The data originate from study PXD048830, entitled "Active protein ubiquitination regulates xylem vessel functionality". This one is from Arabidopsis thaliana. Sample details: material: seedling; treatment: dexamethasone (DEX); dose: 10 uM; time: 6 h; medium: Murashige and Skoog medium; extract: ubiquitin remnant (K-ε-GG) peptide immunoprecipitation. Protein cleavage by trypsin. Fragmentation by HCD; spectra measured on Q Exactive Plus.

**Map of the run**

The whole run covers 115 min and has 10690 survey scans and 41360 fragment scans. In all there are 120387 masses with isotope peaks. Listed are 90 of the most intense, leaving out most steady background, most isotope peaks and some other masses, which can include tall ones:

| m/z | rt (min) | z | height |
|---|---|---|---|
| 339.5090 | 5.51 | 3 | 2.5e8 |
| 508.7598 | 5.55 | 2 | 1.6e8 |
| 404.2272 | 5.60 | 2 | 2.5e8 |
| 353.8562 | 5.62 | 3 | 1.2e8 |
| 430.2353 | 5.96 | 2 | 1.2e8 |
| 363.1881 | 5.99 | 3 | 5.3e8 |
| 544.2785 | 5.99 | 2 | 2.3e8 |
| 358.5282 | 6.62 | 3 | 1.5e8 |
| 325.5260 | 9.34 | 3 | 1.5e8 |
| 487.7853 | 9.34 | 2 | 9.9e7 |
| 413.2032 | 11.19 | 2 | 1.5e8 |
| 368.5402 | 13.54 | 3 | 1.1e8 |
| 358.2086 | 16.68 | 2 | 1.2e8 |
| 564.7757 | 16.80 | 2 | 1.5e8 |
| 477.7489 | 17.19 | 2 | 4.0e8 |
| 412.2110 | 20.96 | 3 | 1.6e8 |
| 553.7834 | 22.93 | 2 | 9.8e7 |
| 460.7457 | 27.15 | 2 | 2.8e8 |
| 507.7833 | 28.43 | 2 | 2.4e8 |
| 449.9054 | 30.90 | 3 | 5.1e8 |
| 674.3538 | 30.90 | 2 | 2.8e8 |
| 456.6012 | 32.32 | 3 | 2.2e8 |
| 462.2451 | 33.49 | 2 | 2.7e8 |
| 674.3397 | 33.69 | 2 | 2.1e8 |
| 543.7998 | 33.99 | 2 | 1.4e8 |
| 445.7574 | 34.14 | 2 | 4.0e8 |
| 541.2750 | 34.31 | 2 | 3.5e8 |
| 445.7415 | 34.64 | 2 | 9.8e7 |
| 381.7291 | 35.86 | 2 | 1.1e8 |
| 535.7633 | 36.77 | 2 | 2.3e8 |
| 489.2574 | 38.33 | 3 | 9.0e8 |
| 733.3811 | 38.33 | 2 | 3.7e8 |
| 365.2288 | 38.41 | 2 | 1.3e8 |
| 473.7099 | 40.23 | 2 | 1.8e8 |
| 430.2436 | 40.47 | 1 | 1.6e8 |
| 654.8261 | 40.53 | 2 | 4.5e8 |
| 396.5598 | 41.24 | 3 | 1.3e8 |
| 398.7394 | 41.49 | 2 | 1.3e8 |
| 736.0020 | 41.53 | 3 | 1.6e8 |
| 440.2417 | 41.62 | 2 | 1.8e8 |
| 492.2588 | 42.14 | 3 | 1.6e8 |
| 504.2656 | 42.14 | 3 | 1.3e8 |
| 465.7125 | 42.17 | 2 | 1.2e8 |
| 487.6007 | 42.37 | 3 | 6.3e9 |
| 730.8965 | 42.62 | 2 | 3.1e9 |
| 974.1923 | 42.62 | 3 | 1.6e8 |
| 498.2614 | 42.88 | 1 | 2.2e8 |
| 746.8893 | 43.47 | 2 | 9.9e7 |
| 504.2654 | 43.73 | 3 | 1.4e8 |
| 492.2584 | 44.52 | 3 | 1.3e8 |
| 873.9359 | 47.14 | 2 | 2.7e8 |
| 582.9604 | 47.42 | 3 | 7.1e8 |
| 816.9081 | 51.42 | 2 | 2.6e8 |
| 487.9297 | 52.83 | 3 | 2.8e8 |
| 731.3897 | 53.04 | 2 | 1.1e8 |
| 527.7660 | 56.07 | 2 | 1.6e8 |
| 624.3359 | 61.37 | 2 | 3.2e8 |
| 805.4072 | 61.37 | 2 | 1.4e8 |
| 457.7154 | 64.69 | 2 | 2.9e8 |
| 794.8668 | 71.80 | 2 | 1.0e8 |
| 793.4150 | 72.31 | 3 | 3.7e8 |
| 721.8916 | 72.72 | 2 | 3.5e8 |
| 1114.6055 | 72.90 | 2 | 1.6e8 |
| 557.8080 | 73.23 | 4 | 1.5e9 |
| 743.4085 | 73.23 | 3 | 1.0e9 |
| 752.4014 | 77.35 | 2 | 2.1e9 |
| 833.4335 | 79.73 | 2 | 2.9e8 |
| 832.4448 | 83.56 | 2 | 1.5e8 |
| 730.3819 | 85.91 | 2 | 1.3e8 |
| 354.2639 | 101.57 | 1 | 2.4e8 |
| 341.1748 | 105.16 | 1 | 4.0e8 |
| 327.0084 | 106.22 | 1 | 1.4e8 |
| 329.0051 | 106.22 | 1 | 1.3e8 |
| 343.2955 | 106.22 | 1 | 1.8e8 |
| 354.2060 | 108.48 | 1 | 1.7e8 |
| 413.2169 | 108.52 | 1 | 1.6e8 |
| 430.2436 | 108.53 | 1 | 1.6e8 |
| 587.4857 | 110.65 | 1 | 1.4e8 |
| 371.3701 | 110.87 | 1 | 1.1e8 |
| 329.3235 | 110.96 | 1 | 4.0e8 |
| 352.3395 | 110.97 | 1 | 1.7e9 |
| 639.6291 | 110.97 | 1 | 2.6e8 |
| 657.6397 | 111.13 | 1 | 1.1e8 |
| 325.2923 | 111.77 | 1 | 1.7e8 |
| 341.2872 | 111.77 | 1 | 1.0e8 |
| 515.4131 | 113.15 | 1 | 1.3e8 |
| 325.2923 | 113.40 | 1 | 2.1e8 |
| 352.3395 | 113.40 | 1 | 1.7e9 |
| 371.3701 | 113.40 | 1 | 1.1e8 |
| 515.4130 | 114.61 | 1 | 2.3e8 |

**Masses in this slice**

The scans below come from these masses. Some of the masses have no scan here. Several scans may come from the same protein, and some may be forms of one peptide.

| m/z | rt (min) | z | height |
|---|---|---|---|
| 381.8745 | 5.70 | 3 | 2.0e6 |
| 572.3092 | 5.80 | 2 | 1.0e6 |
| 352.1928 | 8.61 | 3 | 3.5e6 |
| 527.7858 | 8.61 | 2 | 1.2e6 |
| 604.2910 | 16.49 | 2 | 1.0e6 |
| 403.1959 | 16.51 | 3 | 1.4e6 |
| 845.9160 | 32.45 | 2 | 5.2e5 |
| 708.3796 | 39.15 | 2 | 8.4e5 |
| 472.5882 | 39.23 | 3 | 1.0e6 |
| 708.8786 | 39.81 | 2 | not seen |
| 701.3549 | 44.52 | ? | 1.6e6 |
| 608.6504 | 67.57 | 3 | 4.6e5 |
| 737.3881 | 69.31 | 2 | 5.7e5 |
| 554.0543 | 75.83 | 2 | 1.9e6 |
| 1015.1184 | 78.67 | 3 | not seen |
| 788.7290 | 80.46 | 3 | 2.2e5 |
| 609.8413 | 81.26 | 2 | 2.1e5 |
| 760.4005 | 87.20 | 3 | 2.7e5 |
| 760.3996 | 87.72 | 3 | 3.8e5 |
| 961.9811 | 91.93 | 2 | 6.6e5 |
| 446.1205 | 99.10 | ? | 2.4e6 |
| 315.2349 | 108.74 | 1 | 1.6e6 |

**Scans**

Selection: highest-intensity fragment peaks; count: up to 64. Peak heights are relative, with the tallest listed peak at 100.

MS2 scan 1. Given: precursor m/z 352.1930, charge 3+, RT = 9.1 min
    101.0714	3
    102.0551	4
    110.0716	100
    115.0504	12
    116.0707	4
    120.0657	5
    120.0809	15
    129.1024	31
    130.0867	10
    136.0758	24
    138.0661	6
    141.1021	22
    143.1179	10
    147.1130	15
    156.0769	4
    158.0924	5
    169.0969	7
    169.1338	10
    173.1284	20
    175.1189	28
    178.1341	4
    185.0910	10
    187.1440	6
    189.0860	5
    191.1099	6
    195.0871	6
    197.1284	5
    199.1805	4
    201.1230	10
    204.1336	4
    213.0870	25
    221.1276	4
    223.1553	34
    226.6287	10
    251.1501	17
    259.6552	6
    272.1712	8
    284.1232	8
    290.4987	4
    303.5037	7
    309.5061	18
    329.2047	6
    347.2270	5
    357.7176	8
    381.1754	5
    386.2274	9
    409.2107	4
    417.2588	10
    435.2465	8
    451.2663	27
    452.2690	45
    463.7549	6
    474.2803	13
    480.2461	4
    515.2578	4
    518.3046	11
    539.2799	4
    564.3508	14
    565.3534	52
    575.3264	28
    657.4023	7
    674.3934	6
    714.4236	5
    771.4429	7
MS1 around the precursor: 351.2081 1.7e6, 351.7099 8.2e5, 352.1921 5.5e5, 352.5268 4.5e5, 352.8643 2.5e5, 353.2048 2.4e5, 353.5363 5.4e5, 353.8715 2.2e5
Sequences that fit:
  APDPVTGK(gg)R	firm
Source protein: Amino acid permease 1 (AAP1, Q42400)
Peak annotations:
141.1021	a2
158.0924	y1-NH3
169.0969	b2
175.1189	y1
284.1232	b3
381.1754	b4
386.2274	y6^2
417.2588	y2
474.2803	y3
480.2461	b5
575.3264	y4
674.3934	y5
771.4429	y6

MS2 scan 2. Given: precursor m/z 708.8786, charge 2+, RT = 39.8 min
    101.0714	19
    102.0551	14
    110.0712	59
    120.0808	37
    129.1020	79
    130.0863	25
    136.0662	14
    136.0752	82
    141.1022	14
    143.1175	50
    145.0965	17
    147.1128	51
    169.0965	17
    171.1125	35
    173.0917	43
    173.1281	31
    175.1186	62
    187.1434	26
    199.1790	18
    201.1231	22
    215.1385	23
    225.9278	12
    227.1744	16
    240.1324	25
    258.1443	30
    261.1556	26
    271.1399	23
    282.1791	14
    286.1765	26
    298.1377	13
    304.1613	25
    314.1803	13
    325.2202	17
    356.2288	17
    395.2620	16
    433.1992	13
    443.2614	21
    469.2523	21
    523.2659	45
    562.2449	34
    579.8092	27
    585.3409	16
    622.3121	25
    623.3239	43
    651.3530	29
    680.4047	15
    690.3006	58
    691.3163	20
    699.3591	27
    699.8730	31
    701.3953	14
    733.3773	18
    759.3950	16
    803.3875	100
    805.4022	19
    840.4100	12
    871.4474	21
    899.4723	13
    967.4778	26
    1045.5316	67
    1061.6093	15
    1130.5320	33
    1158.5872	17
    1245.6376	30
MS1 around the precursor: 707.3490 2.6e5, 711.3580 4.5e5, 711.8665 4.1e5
Sequences that fit:
  GISLK(gg)LQEEER selected as M+1	firm
Source protein: Small ribosomal subunit protein eS17z (RPS17A, P49205) (or a close relative)
Peak annotations:
101.0714	imm(Q)
102.0551	imm(E)
143.1175	a2
171.1125	b2
175.1186	y1
240.1324	b3-H2O
258.1443	b3
304.1613	y2
433.1992	y3
443.2614	int(SLK(gg))
523.2659	y7^2
562.2449	y4
579.8092	y8^2
623.3239	y9^2
690.3006	y5
803.3875	y6
1045.5316	y7
1245.6376	y9

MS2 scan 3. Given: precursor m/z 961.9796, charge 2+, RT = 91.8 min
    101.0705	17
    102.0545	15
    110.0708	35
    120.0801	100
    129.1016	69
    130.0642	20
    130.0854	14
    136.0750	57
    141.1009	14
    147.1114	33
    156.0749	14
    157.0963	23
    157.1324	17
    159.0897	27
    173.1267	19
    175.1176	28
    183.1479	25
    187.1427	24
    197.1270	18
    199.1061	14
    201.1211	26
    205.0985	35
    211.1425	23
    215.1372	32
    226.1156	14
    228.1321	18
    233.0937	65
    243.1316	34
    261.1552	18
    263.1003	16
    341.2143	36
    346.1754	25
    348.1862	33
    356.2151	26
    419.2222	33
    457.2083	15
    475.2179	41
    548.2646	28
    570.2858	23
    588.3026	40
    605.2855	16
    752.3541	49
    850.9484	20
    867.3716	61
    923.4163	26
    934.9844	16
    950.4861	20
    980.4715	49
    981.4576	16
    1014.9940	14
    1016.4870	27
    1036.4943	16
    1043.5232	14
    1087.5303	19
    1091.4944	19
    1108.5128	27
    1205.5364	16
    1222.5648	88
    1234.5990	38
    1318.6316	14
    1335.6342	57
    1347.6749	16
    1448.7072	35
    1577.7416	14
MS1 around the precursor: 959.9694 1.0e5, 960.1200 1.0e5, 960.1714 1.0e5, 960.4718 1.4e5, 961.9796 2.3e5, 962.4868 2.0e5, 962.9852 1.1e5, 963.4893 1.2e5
Sequences that fit:
  TMLELLNQLDGFEASNK	firm
Source protein: 26S proteasome regulatory subunit 8 homolog A (RPT6A, Q9C5U3) (or a close relative)
Peak annotations:
101.0705	imm(Q)
102.0545	imm(E)
120.0801	imm(F)
129.1016	y1-H2O
130.0854	y1-NH3
147.1114	y1
205.0985	a2
215.1372	int(LE-CO)
228.1321	int(LN)
233.0937	b2
243.1316	int(LE)
261.1552	y2
341.2143	int(LLN)
346.1754	b3
348.1862	y3
356.2151	int(LEL)
419.2222	y4
457.2083	b4-H2O
475.2179	b4
548.2646	y5
570.2858	b5-H2O
588.3026	b5
752.3541	y7
867.3716	y8
980.4715	y9
1091.4944	y10-NH3
1108.5128	y10
1205.5364	y11-NH3
1222.5648	y11
1318.6316	y12-NH3
1335.6342	y12
1448.7072	y13

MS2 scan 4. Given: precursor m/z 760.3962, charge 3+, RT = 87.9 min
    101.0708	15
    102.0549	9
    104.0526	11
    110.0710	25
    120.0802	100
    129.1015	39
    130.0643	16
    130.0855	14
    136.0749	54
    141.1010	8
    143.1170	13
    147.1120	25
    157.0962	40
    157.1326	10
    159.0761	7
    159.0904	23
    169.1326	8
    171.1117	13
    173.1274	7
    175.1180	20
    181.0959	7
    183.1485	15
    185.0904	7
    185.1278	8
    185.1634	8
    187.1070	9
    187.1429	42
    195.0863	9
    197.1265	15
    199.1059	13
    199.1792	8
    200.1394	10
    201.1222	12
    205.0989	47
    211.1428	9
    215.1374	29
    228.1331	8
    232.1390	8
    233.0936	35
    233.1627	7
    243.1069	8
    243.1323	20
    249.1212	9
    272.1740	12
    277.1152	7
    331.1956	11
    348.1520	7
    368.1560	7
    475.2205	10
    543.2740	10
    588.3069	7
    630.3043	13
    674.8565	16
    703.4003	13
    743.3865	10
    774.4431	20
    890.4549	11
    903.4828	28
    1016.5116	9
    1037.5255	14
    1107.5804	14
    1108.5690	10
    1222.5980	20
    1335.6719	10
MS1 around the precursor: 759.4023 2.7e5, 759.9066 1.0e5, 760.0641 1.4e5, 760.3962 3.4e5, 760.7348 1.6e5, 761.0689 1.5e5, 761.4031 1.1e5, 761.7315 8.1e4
Sequences that fit:
  TMLELLNQLDGFEASNK(gg)IK selected as M+1	good
  TMLELLN(deam)QLDGFEASNK(gg)IK	speculative
Deamidation and a 13C precursor both add about 1 Da.
Source protein: 26S proteasome regulatory subunit 8 homolog A (RPT6A, Q9C5U3) (or a close relative)
Peak annotations (first sequence):
101.0708	imm(Q)
102.0549	imm(E)
104.0526	imm(M)
120.0802	imm(F)
129.1015	y1-H2O
130.0855	y1-NH3
147.1120	y1
205.0989	a2
233.0936	b2
348.1520	int(FEA)
475.2205	b4
588.3069	b5
703.4003	y5
774.4431	y6
903.4828	y7
1107.5804	y9
1222.5980	y10
1335.6719	y11

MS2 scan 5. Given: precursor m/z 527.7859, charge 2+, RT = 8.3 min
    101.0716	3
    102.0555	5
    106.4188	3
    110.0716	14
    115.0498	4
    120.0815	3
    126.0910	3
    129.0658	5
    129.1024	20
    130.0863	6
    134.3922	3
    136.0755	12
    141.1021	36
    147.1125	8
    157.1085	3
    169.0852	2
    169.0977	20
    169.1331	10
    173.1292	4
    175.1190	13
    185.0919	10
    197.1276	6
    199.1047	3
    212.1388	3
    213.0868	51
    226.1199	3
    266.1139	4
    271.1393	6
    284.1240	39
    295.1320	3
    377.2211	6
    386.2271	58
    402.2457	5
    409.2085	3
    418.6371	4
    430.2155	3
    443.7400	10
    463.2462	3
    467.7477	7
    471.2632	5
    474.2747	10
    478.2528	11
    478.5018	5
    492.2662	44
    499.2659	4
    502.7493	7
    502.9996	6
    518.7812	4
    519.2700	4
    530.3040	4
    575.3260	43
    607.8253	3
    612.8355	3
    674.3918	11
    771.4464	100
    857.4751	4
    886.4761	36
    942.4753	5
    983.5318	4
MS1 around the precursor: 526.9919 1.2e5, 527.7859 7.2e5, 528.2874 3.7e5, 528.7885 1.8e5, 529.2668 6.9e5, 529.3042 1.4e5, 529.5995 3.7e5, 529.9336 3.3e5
Same neutral mass as scan 1, in a different charge state. Shared peaks include that scan's b2, b3, y1, y3, y4, y5, y6 and y6^2.
Sequences that fit:
  APDPVTGK(gg)R	firm
Source protein: Amino acid permease 1 (AAP1, Q42400)
Peak annotations:
141.1021	a2
157.1085	y1-H2O
169.0977	b2
169.1331	int(PV-CO)
175.1190	y1
185.0919	int(PD-CO)
197.1276	int(PV)
213.0868	int(PD)
266.1139	b3-H2O
284.1240	b3
377.2211	y6-H2O^2
386.2271	y6^2
409.2085	int(PDPV)
443.7400	y7^2
474.2747	y3
492.2662	y8^2
518.7812	prec-H2O^2
519.2700	prec-NH3^2
575.3260	y4
674.3918	y5
771.4464	y6
886.4761	y7
983.5318	y8

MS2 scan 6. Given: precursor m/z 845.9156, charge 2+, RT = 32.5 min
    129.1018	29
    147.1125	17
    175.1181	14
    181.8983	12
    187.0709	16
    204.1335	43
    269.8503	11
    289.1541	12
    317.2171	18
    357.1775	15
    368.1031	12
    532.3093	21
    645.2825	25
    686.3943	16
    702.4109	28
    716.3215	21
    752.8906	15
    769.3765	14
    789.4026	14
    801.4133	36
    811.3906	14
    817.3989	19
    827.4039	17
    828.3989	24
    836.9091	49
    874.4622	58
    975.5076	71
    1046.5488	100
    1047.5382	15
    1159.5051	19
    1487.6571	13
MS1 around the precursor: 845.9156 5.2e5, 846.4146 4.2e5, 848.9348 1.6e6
Sequences that fit:
  ADESK(gg)ATGDGLSQLGK	firm
Source protein: Eukaryotic translation initiation factor 3 subunit G (AT9943_LOCUS10712, A0A7G2EKT1)
Peak annotations:
129.1018	y1-H2O
147.1125	y1
187.0709	b2
204.1335	y2
317.2171	y3
532.3093	y5
645.2825	b5
702.4109	y7
716.3215	b6
752.8906	y14^2
836.9091	prec-H2O^2
874.4622	y9
975.5076	y10
1046.5488	y11

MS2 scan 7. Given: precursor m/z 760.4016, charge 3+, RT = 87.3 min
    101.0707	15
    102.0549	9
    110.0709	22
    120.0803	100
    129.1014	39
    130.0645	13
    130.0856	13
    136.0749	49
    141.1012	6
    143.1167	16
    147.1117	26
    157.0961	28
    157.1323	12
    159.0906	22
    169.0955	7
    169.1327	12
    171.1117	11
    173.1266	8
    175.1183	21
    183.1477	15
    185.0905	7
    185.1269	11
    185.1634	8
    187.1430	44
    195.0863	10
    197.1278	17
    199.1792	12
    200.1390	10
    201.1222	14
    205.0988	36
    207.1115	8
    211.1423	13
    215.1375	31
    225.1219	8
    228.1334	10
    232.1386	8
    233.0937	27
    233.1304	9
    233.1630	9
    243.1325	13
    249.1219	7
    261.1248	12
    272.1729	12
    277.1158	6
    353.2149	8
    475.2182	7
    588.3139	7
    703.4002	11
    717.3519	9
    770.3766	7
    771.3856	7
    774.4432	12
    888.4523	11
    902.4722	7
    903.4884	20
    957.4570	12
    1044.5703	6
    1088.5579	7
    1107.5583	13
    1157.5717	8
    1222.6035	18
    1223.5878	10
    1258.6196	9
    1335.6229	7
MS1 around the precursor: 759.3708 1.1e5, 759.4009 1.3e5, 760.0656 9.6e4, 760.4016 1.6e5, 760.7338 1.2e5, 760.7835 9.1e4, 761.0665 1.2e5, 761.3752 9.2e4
Sequences that fit:
  TMLELLNQLDGFEASNK(gg)IK selected as M+1	good
Source protein: 26S proteasome regulatory subunit 8 homolog A (RPT6A, Q9C5U3) (or a close relative)
Peak annotations:
101.0707	imm(Q)
102.0549	imm(E)
120.0803	imm(F)
129.1014	y1-H2O
130.0856	y1-NH3
147.1117	y1
205.0988	a2
233.0937	b2
475.2182	b4
588.3139	b5
703.4002	y5
774.4432	y6
902.4722	y15^2
903.4884	y7
1107.5583	y9
1222.6035	y10

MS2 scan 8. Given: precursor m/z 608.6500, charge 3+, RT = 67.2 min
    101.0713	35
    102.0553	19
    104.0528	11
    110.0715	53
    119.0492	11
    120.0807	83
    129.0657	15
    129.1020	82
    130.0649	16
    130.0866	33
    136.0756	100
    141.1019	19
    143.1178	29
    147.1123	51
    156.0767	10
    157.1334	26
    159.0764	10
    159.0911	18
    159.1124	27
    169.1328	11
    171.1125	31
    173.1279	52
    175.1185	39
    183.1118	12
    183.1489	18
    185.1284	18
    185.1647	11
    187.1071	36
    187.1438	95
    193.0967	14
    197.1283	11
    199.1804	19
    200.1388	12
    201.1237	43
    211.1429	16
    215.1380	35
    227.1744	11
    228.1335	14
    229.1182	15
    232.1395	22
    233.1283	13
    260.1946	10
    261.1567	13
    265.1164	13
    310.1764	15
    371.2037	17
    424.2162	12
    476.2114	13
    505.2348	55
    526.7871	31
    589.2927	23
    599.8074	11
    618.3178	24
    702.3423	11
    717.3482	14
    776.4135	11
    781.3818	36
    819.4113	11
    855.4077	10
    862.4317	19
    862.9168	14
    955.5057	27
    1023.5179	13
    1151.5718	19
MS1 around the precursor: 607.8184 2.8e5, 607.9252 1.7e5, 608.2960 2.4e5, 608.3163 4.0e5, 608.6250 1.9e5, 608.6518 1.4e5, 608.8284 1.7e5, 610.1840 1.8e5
Sequences that fit:
  VSGSELVQK(gg)YIGEGSR selected as M+1	firm
Source protein: 26S proteasome regulatory subunit 8 homolog A (RPT6A, Q9C5U3) (or a close relative)
Peak annotations:
101.0713	imm(Q)
102.0553	imm(E)
136.0756	imm(Y)
159.1124	a2
175.1185	y1
187.1071	b2
505.2348	y5
618.3178	y6
781.3818	y7
862.4317	y15^2
1023.5179	y8
1151.5718	y9

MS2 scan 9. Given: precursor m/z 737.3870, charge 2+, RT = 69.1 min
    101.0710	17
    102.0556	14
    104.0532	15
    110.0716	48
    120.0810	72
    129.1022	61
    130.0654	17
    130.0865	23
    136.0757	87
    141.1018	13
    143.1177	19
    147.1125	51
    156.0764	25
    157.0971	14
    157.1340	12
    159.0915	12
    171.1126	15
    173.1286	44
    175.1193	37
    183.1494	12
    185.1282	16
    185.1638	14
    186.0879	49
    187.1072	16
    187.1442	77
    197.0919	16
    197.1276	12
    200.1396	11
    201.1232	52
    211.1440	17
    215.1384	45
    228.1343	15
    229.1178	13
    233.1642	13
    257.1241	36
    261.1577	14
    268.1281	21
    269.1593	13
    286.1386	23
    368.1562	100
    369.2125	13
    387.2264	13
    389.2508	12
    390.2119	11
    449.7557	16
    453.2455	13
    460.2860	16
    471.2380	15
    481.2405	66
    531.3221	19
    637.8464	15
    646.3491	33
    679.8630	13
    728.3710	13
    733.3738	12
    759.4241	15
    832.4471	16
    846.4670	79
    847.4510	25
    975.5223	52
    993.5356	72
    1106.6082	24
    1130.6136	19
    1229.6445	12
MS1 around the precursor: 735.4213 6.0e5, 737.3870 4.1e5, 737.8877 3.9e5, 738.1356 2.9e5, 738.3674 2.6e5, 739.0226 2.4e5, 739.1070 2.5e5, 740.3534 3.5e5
Sequences that fit:
  (pyro)-QAGQLFSLDAAK(gg)K	firm
Source protein: Translocase of chloroplast 159, chloroplastic (TOC159, O81283)
Peak annotations:
101.0710	imm(Q)
120.0810	imm(F)
129.1022	y1-H2O
130.0865	y1-NH3
147.1125	y1
257.1241	int(AGQ)
368.1562	b4
389.2508	y2
453.2455	a5
460.2860	y3
481.2405	b5
531.3221	y4
637.8464	y11-NH3^2
646.3491	y5
728.3710	prec-H2O^2
759.4241	y6
846.4670	y7
975.5223	y8-H2O
993.5356	y8
1106.6082	y9

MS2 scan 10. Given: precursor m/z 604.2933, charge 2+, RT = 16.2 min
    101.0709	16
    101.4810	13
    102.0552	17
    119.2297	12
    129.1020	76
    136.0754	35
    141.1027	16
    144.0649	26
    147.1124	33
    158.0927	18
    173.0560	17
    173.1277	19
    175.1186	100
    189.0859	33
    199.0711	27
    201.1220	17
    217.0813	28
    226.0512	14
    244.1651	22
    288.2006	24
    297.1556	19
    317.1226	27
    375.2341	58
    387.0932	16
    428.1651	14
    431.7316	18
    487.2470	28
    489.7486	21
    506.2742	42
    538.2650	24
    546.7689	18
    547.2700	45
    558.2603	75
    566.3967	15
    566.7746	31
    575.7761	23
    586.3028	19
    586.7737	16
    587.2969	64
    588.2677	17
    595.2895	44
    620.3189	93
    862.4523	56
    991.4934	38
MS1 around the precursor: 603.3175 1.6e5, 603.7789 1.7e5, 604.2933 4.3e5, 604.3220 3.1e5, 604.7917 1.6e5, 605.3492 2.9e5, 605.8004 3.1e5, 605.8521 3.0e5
Sequences that fit:
  DTEK(gg)NMSLR	firm
Source protein: 26S proteasome regulatory subunit 8 homolog A (RPT6A, Q9C5U3) (or a close relative)
Peak annotations:
102.0552	imm(E)
158.0927	y1-NH3
173.1277	int(SL-CO)
175.1186	y1
189.0859	a2
199.0711	b2-H2O
201.1220	int(SL)
217.0813	b2
288.2006	y2
375.2341	y3
431.7316	y6^2
487.2470	y7-H2O^2
506.2742	y4
538.2650	y8-NH3^2
546.7689	y8^2
588.2677	b4
595.2895	prec-H2O^2
620.3189	y5
862.4523	y6
991.4934	y7

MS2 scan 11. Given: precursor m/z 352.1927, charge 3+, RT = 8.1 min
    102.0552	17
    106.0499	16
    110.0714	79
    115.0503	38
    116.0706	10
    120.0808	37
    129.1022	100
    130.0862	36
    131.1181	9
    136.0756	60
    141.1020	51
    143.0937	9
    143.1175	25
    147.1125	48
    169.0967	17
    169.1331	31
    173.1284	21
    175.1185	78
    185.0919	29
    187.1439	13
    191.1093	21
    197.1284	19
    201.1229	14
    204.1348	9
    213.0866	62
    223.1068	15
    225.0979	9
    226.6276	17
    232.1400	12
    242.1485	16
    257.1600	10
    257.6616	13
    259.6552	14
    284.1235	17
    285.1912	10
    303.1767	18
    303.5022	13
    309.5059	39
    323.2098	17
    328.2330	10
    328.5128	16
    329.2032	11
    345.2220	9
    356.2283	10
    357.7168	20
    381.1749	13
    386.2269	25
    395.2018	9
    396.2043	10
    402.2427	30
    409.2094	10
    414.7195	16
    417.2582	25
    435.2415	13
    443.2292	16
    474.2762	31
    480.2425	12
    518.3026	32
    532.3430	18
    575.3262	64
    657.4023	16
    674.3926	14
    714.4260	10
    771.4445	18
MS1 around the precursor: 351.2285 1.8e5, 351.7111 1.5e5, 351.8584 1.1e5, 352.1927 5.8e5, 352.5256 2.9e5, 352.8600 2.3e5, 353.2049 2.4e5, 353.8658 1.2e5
The same precursor as scan 1. Shared peaks include that scan's b5, y1, y2, y3, y4, y5, y6 and y6^2.
Sequences that fit:
  APDPVTGK(gg)R	firm
Source protein: Amino acid permease 1 (AAP1, Q42400)
Peak annotations:
141.1020	a2
169.0967	b2
175.1185	y1
284.1235	b3
328.5128	y8^3
381.1749	b4
386.2269	y6^2
409.2094	int(PDPV)
417.2582	y2
474.2762	y3
480.2425	b5
575.3262	y4
674.3926	y5
771.4445	y6

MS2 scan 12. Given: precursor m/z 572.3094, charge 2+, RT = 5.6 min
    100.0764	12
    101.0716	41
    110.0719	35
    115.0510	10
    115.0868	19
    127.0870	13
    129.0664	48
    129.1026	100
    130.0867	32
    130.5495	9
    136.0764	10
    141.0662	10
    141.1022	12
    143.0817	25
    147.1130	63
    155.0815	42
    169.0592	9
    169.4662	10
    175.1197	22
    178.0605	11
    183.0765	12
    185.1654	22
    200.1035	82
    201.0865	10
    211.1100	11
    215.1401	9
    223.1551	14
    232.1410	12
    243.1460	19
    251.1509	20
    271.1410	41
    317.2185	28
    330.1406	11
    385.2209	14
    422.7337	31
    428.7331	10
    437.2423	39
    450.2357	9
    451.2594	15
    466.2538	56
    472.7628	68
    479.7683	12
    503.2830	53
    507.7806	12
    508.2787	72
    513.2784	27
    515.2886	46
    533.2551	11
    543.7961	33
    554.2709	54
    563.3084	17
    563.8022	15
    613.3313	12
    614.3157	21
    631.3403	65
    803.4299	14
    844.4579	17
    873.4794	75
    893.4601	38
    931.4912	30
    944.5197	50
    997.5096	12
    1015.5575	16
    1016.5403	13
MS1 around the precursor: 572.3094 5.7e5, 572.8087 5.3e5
Sequences that fit:
  GAAAK(gg)QGEGLK	firm
Source protein: 26S proteasome regulatory subunit 8 homolog A (RPT6A, Q9C5U3)
Peak annotations:
101.0716	a2
115.0868	int(AA-CO)
129.0664	b2
129.1026	y1-H2O
130.0867	y1-NH3
143.0817	int(AA)
147.1130	y1
200.1035	b3
243.1460	a4
271.1410	b4
317.2185	y3
385.2209	int(AAK(gg))
428.7331	y7-NH3^2
437.2423	y7^2
472.7628	y8^2
503.2830	y5
508.2787	y9^2
513.2784	b5
543.7961	y10^2
563.3084	prec-H2O^2
563.8022	prec-NH3^2
613.3313	y6-H2O
614.3157	y6-NH3
631.3403	y6
873.4794	y7
944.5197	y8
997.5096	b10
1015.5575	y9

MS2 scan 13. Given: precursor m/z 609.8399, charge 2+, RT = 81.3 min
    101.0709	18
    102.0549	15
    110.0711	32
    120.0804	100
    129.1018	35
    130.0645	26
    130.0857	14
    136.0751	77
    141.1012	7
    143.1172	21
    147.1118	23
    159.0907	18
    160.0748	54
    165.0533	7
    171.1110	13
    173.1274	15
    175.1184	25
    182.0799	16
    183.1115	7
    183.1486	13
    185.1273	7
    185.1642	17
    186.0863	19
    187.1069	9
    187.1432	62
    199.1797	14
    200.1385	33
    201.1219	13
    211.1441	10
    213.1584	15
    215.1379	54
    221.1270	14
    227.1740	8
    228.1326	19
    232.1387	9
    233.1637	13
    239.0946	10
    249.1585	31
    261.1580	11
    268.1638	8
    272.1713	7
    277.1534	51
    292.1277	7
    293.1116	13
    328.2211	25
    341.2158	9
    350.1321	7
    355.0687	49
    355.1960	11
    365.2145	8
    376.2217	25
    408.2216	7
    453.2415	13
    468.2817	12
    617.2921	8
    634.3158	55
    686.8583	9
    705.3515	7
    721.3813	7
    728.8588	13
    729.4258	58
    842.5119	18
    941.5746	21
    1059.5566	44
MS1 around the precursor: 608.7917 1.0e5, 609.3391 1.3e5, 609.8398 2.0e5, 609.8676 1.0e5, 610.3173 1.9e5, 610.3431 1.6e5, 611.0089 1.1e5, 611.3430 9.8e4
Sequences that fit: none found

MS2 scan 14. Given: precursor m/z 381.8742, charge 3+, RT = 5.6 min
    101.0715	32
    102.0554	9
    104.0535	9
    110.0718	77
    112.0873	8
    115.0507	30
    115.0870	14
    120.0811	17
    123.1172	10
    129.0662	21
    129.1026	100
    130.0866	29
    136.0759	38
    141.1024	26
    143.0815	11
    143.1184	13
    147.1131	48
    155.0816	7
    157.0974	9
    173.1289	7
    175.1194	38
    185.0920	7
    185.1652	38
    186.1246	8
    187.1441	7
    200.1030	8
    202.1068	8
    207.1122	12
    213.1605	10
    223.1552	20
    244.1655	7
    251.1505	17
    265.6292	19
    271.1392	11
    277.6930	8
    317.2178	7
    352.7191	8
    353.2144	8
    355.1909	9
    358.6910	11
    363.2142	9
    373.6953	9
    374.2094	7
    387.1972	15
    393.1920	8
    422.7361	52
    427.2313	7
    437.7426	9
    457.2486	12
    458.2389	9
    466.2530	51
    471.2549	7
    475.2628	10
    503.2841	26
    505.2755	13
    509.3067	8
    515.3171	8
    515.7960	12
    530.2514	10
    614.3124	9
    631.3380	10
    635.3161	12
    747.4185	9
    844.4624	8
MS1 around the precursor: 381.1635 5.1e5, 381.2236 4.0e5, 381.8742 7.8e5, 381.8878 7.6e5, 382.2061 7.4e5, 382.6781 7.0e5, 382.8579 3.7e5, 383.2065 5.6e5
Same neutral mass as scan 12, in a different charge state and at about the same time. Recurring here: that scan's b2, b3, b4, y1, y3, y5 and y6.
Sequences that fit:
  GAAAK(gg)QGEGLK	firm
Source protein: 26S proteasome regulatory subunit 8 homolog A (RPT6A, Q9C5U3)
Peak annotations:
101.0715	a2
102.0554	imm(E)
129.0662	b2
129.1026	y1-H2O
130.0866	y1-NH3
147.1131	y1
200.1030	b3
271.1392	b4
317.2178	y3
503.2841	y5
614.3124	y6-NH3
631.3380	y6

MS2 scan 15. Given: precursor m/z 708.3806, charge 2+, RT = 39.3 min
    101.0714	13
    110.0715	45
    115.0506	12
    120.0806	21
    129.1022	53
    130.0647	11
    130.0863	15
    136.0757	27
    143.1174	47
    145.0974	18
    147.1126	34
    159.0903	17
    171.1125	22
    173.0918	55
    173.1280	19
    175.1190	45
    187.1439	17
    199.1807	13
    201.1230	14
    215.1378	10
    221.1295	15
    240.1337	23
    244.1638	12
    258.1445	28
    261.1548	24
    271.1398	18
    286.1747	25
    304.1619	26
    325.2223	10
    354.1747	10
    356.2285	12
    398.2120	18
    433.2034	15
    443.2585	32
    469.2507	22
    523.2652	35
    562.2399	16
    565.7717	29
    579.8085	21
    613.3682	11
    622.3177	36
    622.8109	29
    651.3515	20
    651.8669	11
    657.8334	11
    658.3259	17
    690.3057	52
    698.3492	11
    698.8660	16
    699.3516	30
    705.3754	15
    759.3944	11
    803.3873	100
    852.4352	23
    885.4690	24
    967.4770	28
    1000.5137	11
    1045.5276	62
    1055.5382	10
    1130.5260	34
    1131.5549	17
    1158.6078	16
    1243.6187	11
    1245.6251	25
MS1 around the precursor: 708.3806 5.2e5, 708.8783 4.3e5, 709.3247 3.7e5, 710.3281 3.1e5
Sequences that fit:
  GISLK(gg)LQEEER	firm
Source protein: Small ribosomal subunit protein eS17z (RPS17A, P49205) (or a close relative)
Peak annotations:
101.0714	imm(Q)
143.1174	a2
171.1125	b2
175.1190	y1
240.1337	b3-H2O
258.1445	b3
304.1619	y2
433.2034	y3
443.2585	int(SLK(gg))
523.2652	y7^2
562.2399	y4
579.8085	y8^2
613.3682	b5
690.3057	y5
803.3873	y6
1045.5276	y7
1158.6078	y8

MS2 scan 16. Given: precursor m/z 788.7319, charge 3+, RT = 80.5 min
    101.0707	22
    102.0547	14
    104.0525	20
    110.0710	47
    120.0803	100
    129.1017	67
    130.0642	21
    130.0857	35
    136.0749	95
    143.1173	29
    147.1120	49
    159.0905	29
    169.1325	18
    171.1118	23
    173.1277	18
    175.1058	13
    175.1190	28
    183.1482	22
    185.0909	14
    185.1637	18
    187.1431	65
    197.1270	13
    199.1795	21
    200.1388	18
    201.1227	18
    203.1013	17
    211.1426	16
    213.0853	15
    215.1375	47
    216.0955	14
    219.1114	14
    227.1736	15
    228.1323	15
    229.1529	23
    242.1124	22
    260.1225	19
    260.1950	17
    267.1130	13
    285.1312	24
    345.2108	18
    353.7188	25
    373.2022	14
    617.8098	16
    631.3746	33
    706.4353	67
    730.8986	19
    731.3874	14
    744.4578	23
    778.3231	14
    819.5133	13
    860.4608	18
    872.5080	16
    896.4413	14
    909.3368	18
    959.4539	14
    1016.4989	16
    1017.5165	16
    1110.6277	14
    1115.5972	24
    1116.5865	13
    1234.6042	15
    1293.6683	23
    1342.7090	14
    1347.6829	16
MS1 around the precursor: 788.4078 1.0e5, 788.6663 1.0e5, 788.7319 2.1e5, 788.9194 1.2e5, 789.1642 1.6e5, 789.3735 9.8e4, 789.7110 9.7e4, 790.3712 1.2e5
Sequences that fit:
  VPDSTYDMIGGLDQQIK(gg)EIK	good
Source protein: 26S proteasome regulatory subunit 8 homolog A (RPT6A, Q9C5U3) (or a close relative)
Peak annotations:
101.0707	imm(Q)
102.0547	imm(E)
104.0525	imm(M)
129.1017	y1-H2O
130.0857	y1-NH3
136.0749	imm(Y)
147.1120	y1
169.1325	a2
197.1270	b2
228.1323	int(IGG)
260.1950	y2
631.3746	y4
744.4578	y5
778.3231	b7
872.5080	y6
1115.5972	y8
1342.7090	y11

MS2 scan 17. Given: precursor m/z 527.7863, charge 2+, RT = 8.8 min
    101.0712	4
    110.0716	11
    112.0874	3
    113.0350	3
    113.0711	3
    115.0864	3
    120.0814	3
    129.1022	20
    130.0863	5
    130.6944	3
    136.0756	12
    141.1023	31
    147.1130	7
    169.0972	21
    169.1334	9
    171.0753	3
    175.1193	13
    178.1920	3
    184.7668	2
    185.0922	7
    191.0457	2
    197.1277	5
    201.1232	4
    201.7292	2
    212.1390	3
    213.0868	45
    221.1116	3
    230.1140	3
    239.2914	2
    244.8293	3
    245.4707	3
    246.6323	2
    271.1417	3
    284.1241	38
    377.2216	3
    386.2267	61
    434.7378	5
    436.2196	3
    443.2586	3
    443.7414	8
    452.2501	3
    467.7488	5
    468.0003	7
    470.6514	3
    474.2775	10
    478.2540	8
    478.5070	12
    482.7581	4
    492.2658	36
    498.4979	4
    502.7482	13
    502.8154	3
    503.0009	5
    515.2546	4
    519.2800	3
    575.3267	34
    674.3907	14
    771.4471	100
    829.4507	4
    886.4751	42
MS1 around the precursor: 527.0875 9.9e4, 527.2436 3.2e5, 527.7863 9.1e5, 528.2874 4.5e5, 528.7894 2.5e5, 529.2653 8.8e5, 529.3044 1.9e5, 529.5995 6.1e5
Same precursor as scan 5. The peaks in common include scan 5's y3, y4, y5, y6, y6^2, y7, y7^2 and y8^2.
Sequences that fit:
  APDPVTGK(gg)R	firm
Source protein: Amino acid permease 1 (AAP1, Q42400)
Peak annotations:
112.0874	imm(R-NH3)
141.1023	a2
169.0972	b2
169.1334	int(PV-CO)
175.1193	y1
185.0922	int(PD-CO)
197.1277	int(PV)
201.1232	int(VT)
213.0868	int(PD)
284.1241	b3
377.2216	y6-H2O^2
386.2267	y6^2
434.7378	y7-H2O^2
443.7414	y7^2
474.2775	y3
492.2658	y8^2
575.3267	y4
674.3907	y5
771.4471	y6
886.4751	y7

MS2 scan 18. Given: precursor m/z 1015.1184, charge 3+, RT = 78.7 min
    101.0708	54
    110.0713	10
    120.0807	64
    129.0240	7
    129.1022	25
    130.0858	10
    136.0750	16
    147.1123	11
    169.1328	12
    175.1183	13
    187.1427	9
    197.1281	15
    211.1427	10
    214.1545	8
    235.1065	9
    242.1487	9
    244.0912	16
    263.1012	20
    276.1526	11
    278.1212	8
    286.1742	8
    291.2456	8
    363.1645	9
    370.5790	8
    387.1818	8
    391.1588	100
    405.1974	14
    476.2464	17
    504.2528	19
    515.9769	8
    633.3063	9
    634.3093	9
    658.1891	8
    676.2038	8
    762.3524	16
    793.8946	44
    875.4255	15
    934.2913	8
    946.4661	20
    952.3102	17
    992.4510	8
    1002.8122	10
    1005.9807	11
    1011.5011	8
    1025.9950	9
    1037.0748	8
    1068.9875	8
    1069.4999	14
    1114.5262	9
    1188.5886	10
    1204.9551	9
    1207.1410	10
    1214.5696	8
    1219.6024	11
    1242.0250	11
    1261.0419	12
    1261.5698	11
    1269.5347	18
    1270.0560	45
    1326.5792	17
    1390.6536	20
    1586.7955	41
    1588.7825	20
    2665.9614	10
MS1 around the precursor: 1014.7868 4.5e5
Sequences that fit:
  FDQIGDDDSGEFEPVSDK(gg)AIEEVEEK selected as M+2	firm
Source protein: Translocase of chloroplast 159, chloroplastic (TOC159, O81283)
Peak annotations:
101.0708	imm(Q)
120.0807	imm(F)
129.1022	y1-H2O
130.0858	y1-NH3
147.1123	y1
169.1328	int(PV-CO)
197.1281	int(PV)
214.1545	int(QI-CO)
235.1065	a2
242.1487	int(QI)
244.0912	int(DQ)
263.1012	b2
276.1526	y2
363.1645	a3
387.1818	y3-H2O
391.1588	b3
405.1974	y3
476.2464	a4
504.2528	b4
633.3063	y5
634.3093	y5 M+1
762.3524	y6
793.8946	y13^2
875.4255	y7
946.4661	y8
1188.5886	y9
1261.0419	b22-NH3^2
1269.5347	b22^2
1390.6536	y11
1586.7955	y13

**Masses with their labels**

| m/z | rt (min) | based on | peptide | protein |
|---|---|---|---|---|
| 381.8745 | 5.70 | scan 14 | GAAAK(gg)QGEGLK | RPT6A |
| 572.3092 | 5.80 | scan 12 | GAAAK(gg)QGEGLK | RPT6A |
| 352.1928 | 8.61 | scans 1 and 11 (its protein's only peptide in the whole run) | APDPVTGK(gg)R | AAP1 (rests on one peptide) |
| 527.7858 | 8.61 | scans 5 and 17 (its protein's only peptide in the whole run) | APDPVTGK(gg)R | AAP1 (rests on one peptide) |
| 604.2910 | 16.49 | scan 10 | DTEK(gg)NMSLR | RPT6A (or a close relative) |
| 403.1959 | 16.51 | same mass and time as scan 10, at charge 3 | DTEK(gg)NMSLR | RPT6A (or a close relative) |
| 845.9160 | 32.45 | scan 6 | ADESK(gg)ATGDGLSQLGK | Eukaryotic translation initiation factor 3 subunit G (A0A7G2EKT1) |
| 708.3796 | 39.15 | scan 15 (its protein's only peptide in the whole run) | GISLK(gg)LQEEER | RPS17A (or a close relative) (rests on one peptide) |
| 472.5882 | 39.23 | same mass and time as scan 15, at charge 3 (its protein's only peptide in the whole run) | GISLK(gg)LQEEER | RPS17A (or a close relative) (rests on one peptide) |
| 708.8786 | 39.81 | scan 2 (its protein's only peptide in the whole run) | GISLK(gg)LQEEER selected as M+1 | RPS17A (or a close relative) (rests on one peptide) |
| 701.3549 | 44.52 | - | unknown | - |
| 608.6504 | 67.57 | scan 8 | VSGSELVQK(gg)YIGEGSR selected as M+1 | RPT6A (or a close relative) |
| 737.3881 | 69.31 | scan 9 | (pyro)-QAGQLFSLDAAK(gg)K | TOC159 |
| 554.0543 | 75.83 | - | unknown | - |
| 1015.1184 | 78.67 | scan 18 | FDQIGDDDSGEFEPVSDK(gg)AIEEVEEK selected as M+2 | TOC159 |
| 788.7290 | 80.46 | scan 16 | VPDSTYDMIGGLDQQIK(gg)EIK | RPT6A (or a close relative) |
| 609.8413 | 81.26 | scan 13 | unknown | - |
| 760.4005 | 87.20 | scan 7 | TMLELLNQLDGFEASNK(gg)IK selected as M+1 | RPT6A (or a close relative) |
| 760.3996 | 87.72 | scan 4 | TMLELLNQLDGFEASNK(gg)IK selected as M+1 | RPT6A (or a close relative) |
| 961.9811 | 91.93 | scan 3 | TMLELLNQLDGFEASNK | RPT6A (or a close relative) |
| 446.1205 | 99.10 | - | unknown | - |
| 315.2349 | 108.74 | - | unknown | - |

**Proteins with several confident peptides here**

- Scans 3, 4, 7, 8, 10, 12, 14 and 16: 6 peptides of 26S proteasome regulatory subunit 8 homolog A (RPT6A, Q9C5U3). These scans cover residues 23-33, 155-174, 226-241, 285-303 and 407-415 of its 419 residues. 5 of the peptides could also come from a close relative.
- Scans 9 and 18: 2 peptides of Translocase of chloroplast 159, chloroplastic (TOC159, O81283). These scans cover residues 273-298 and 827-839 of its 1503 residues.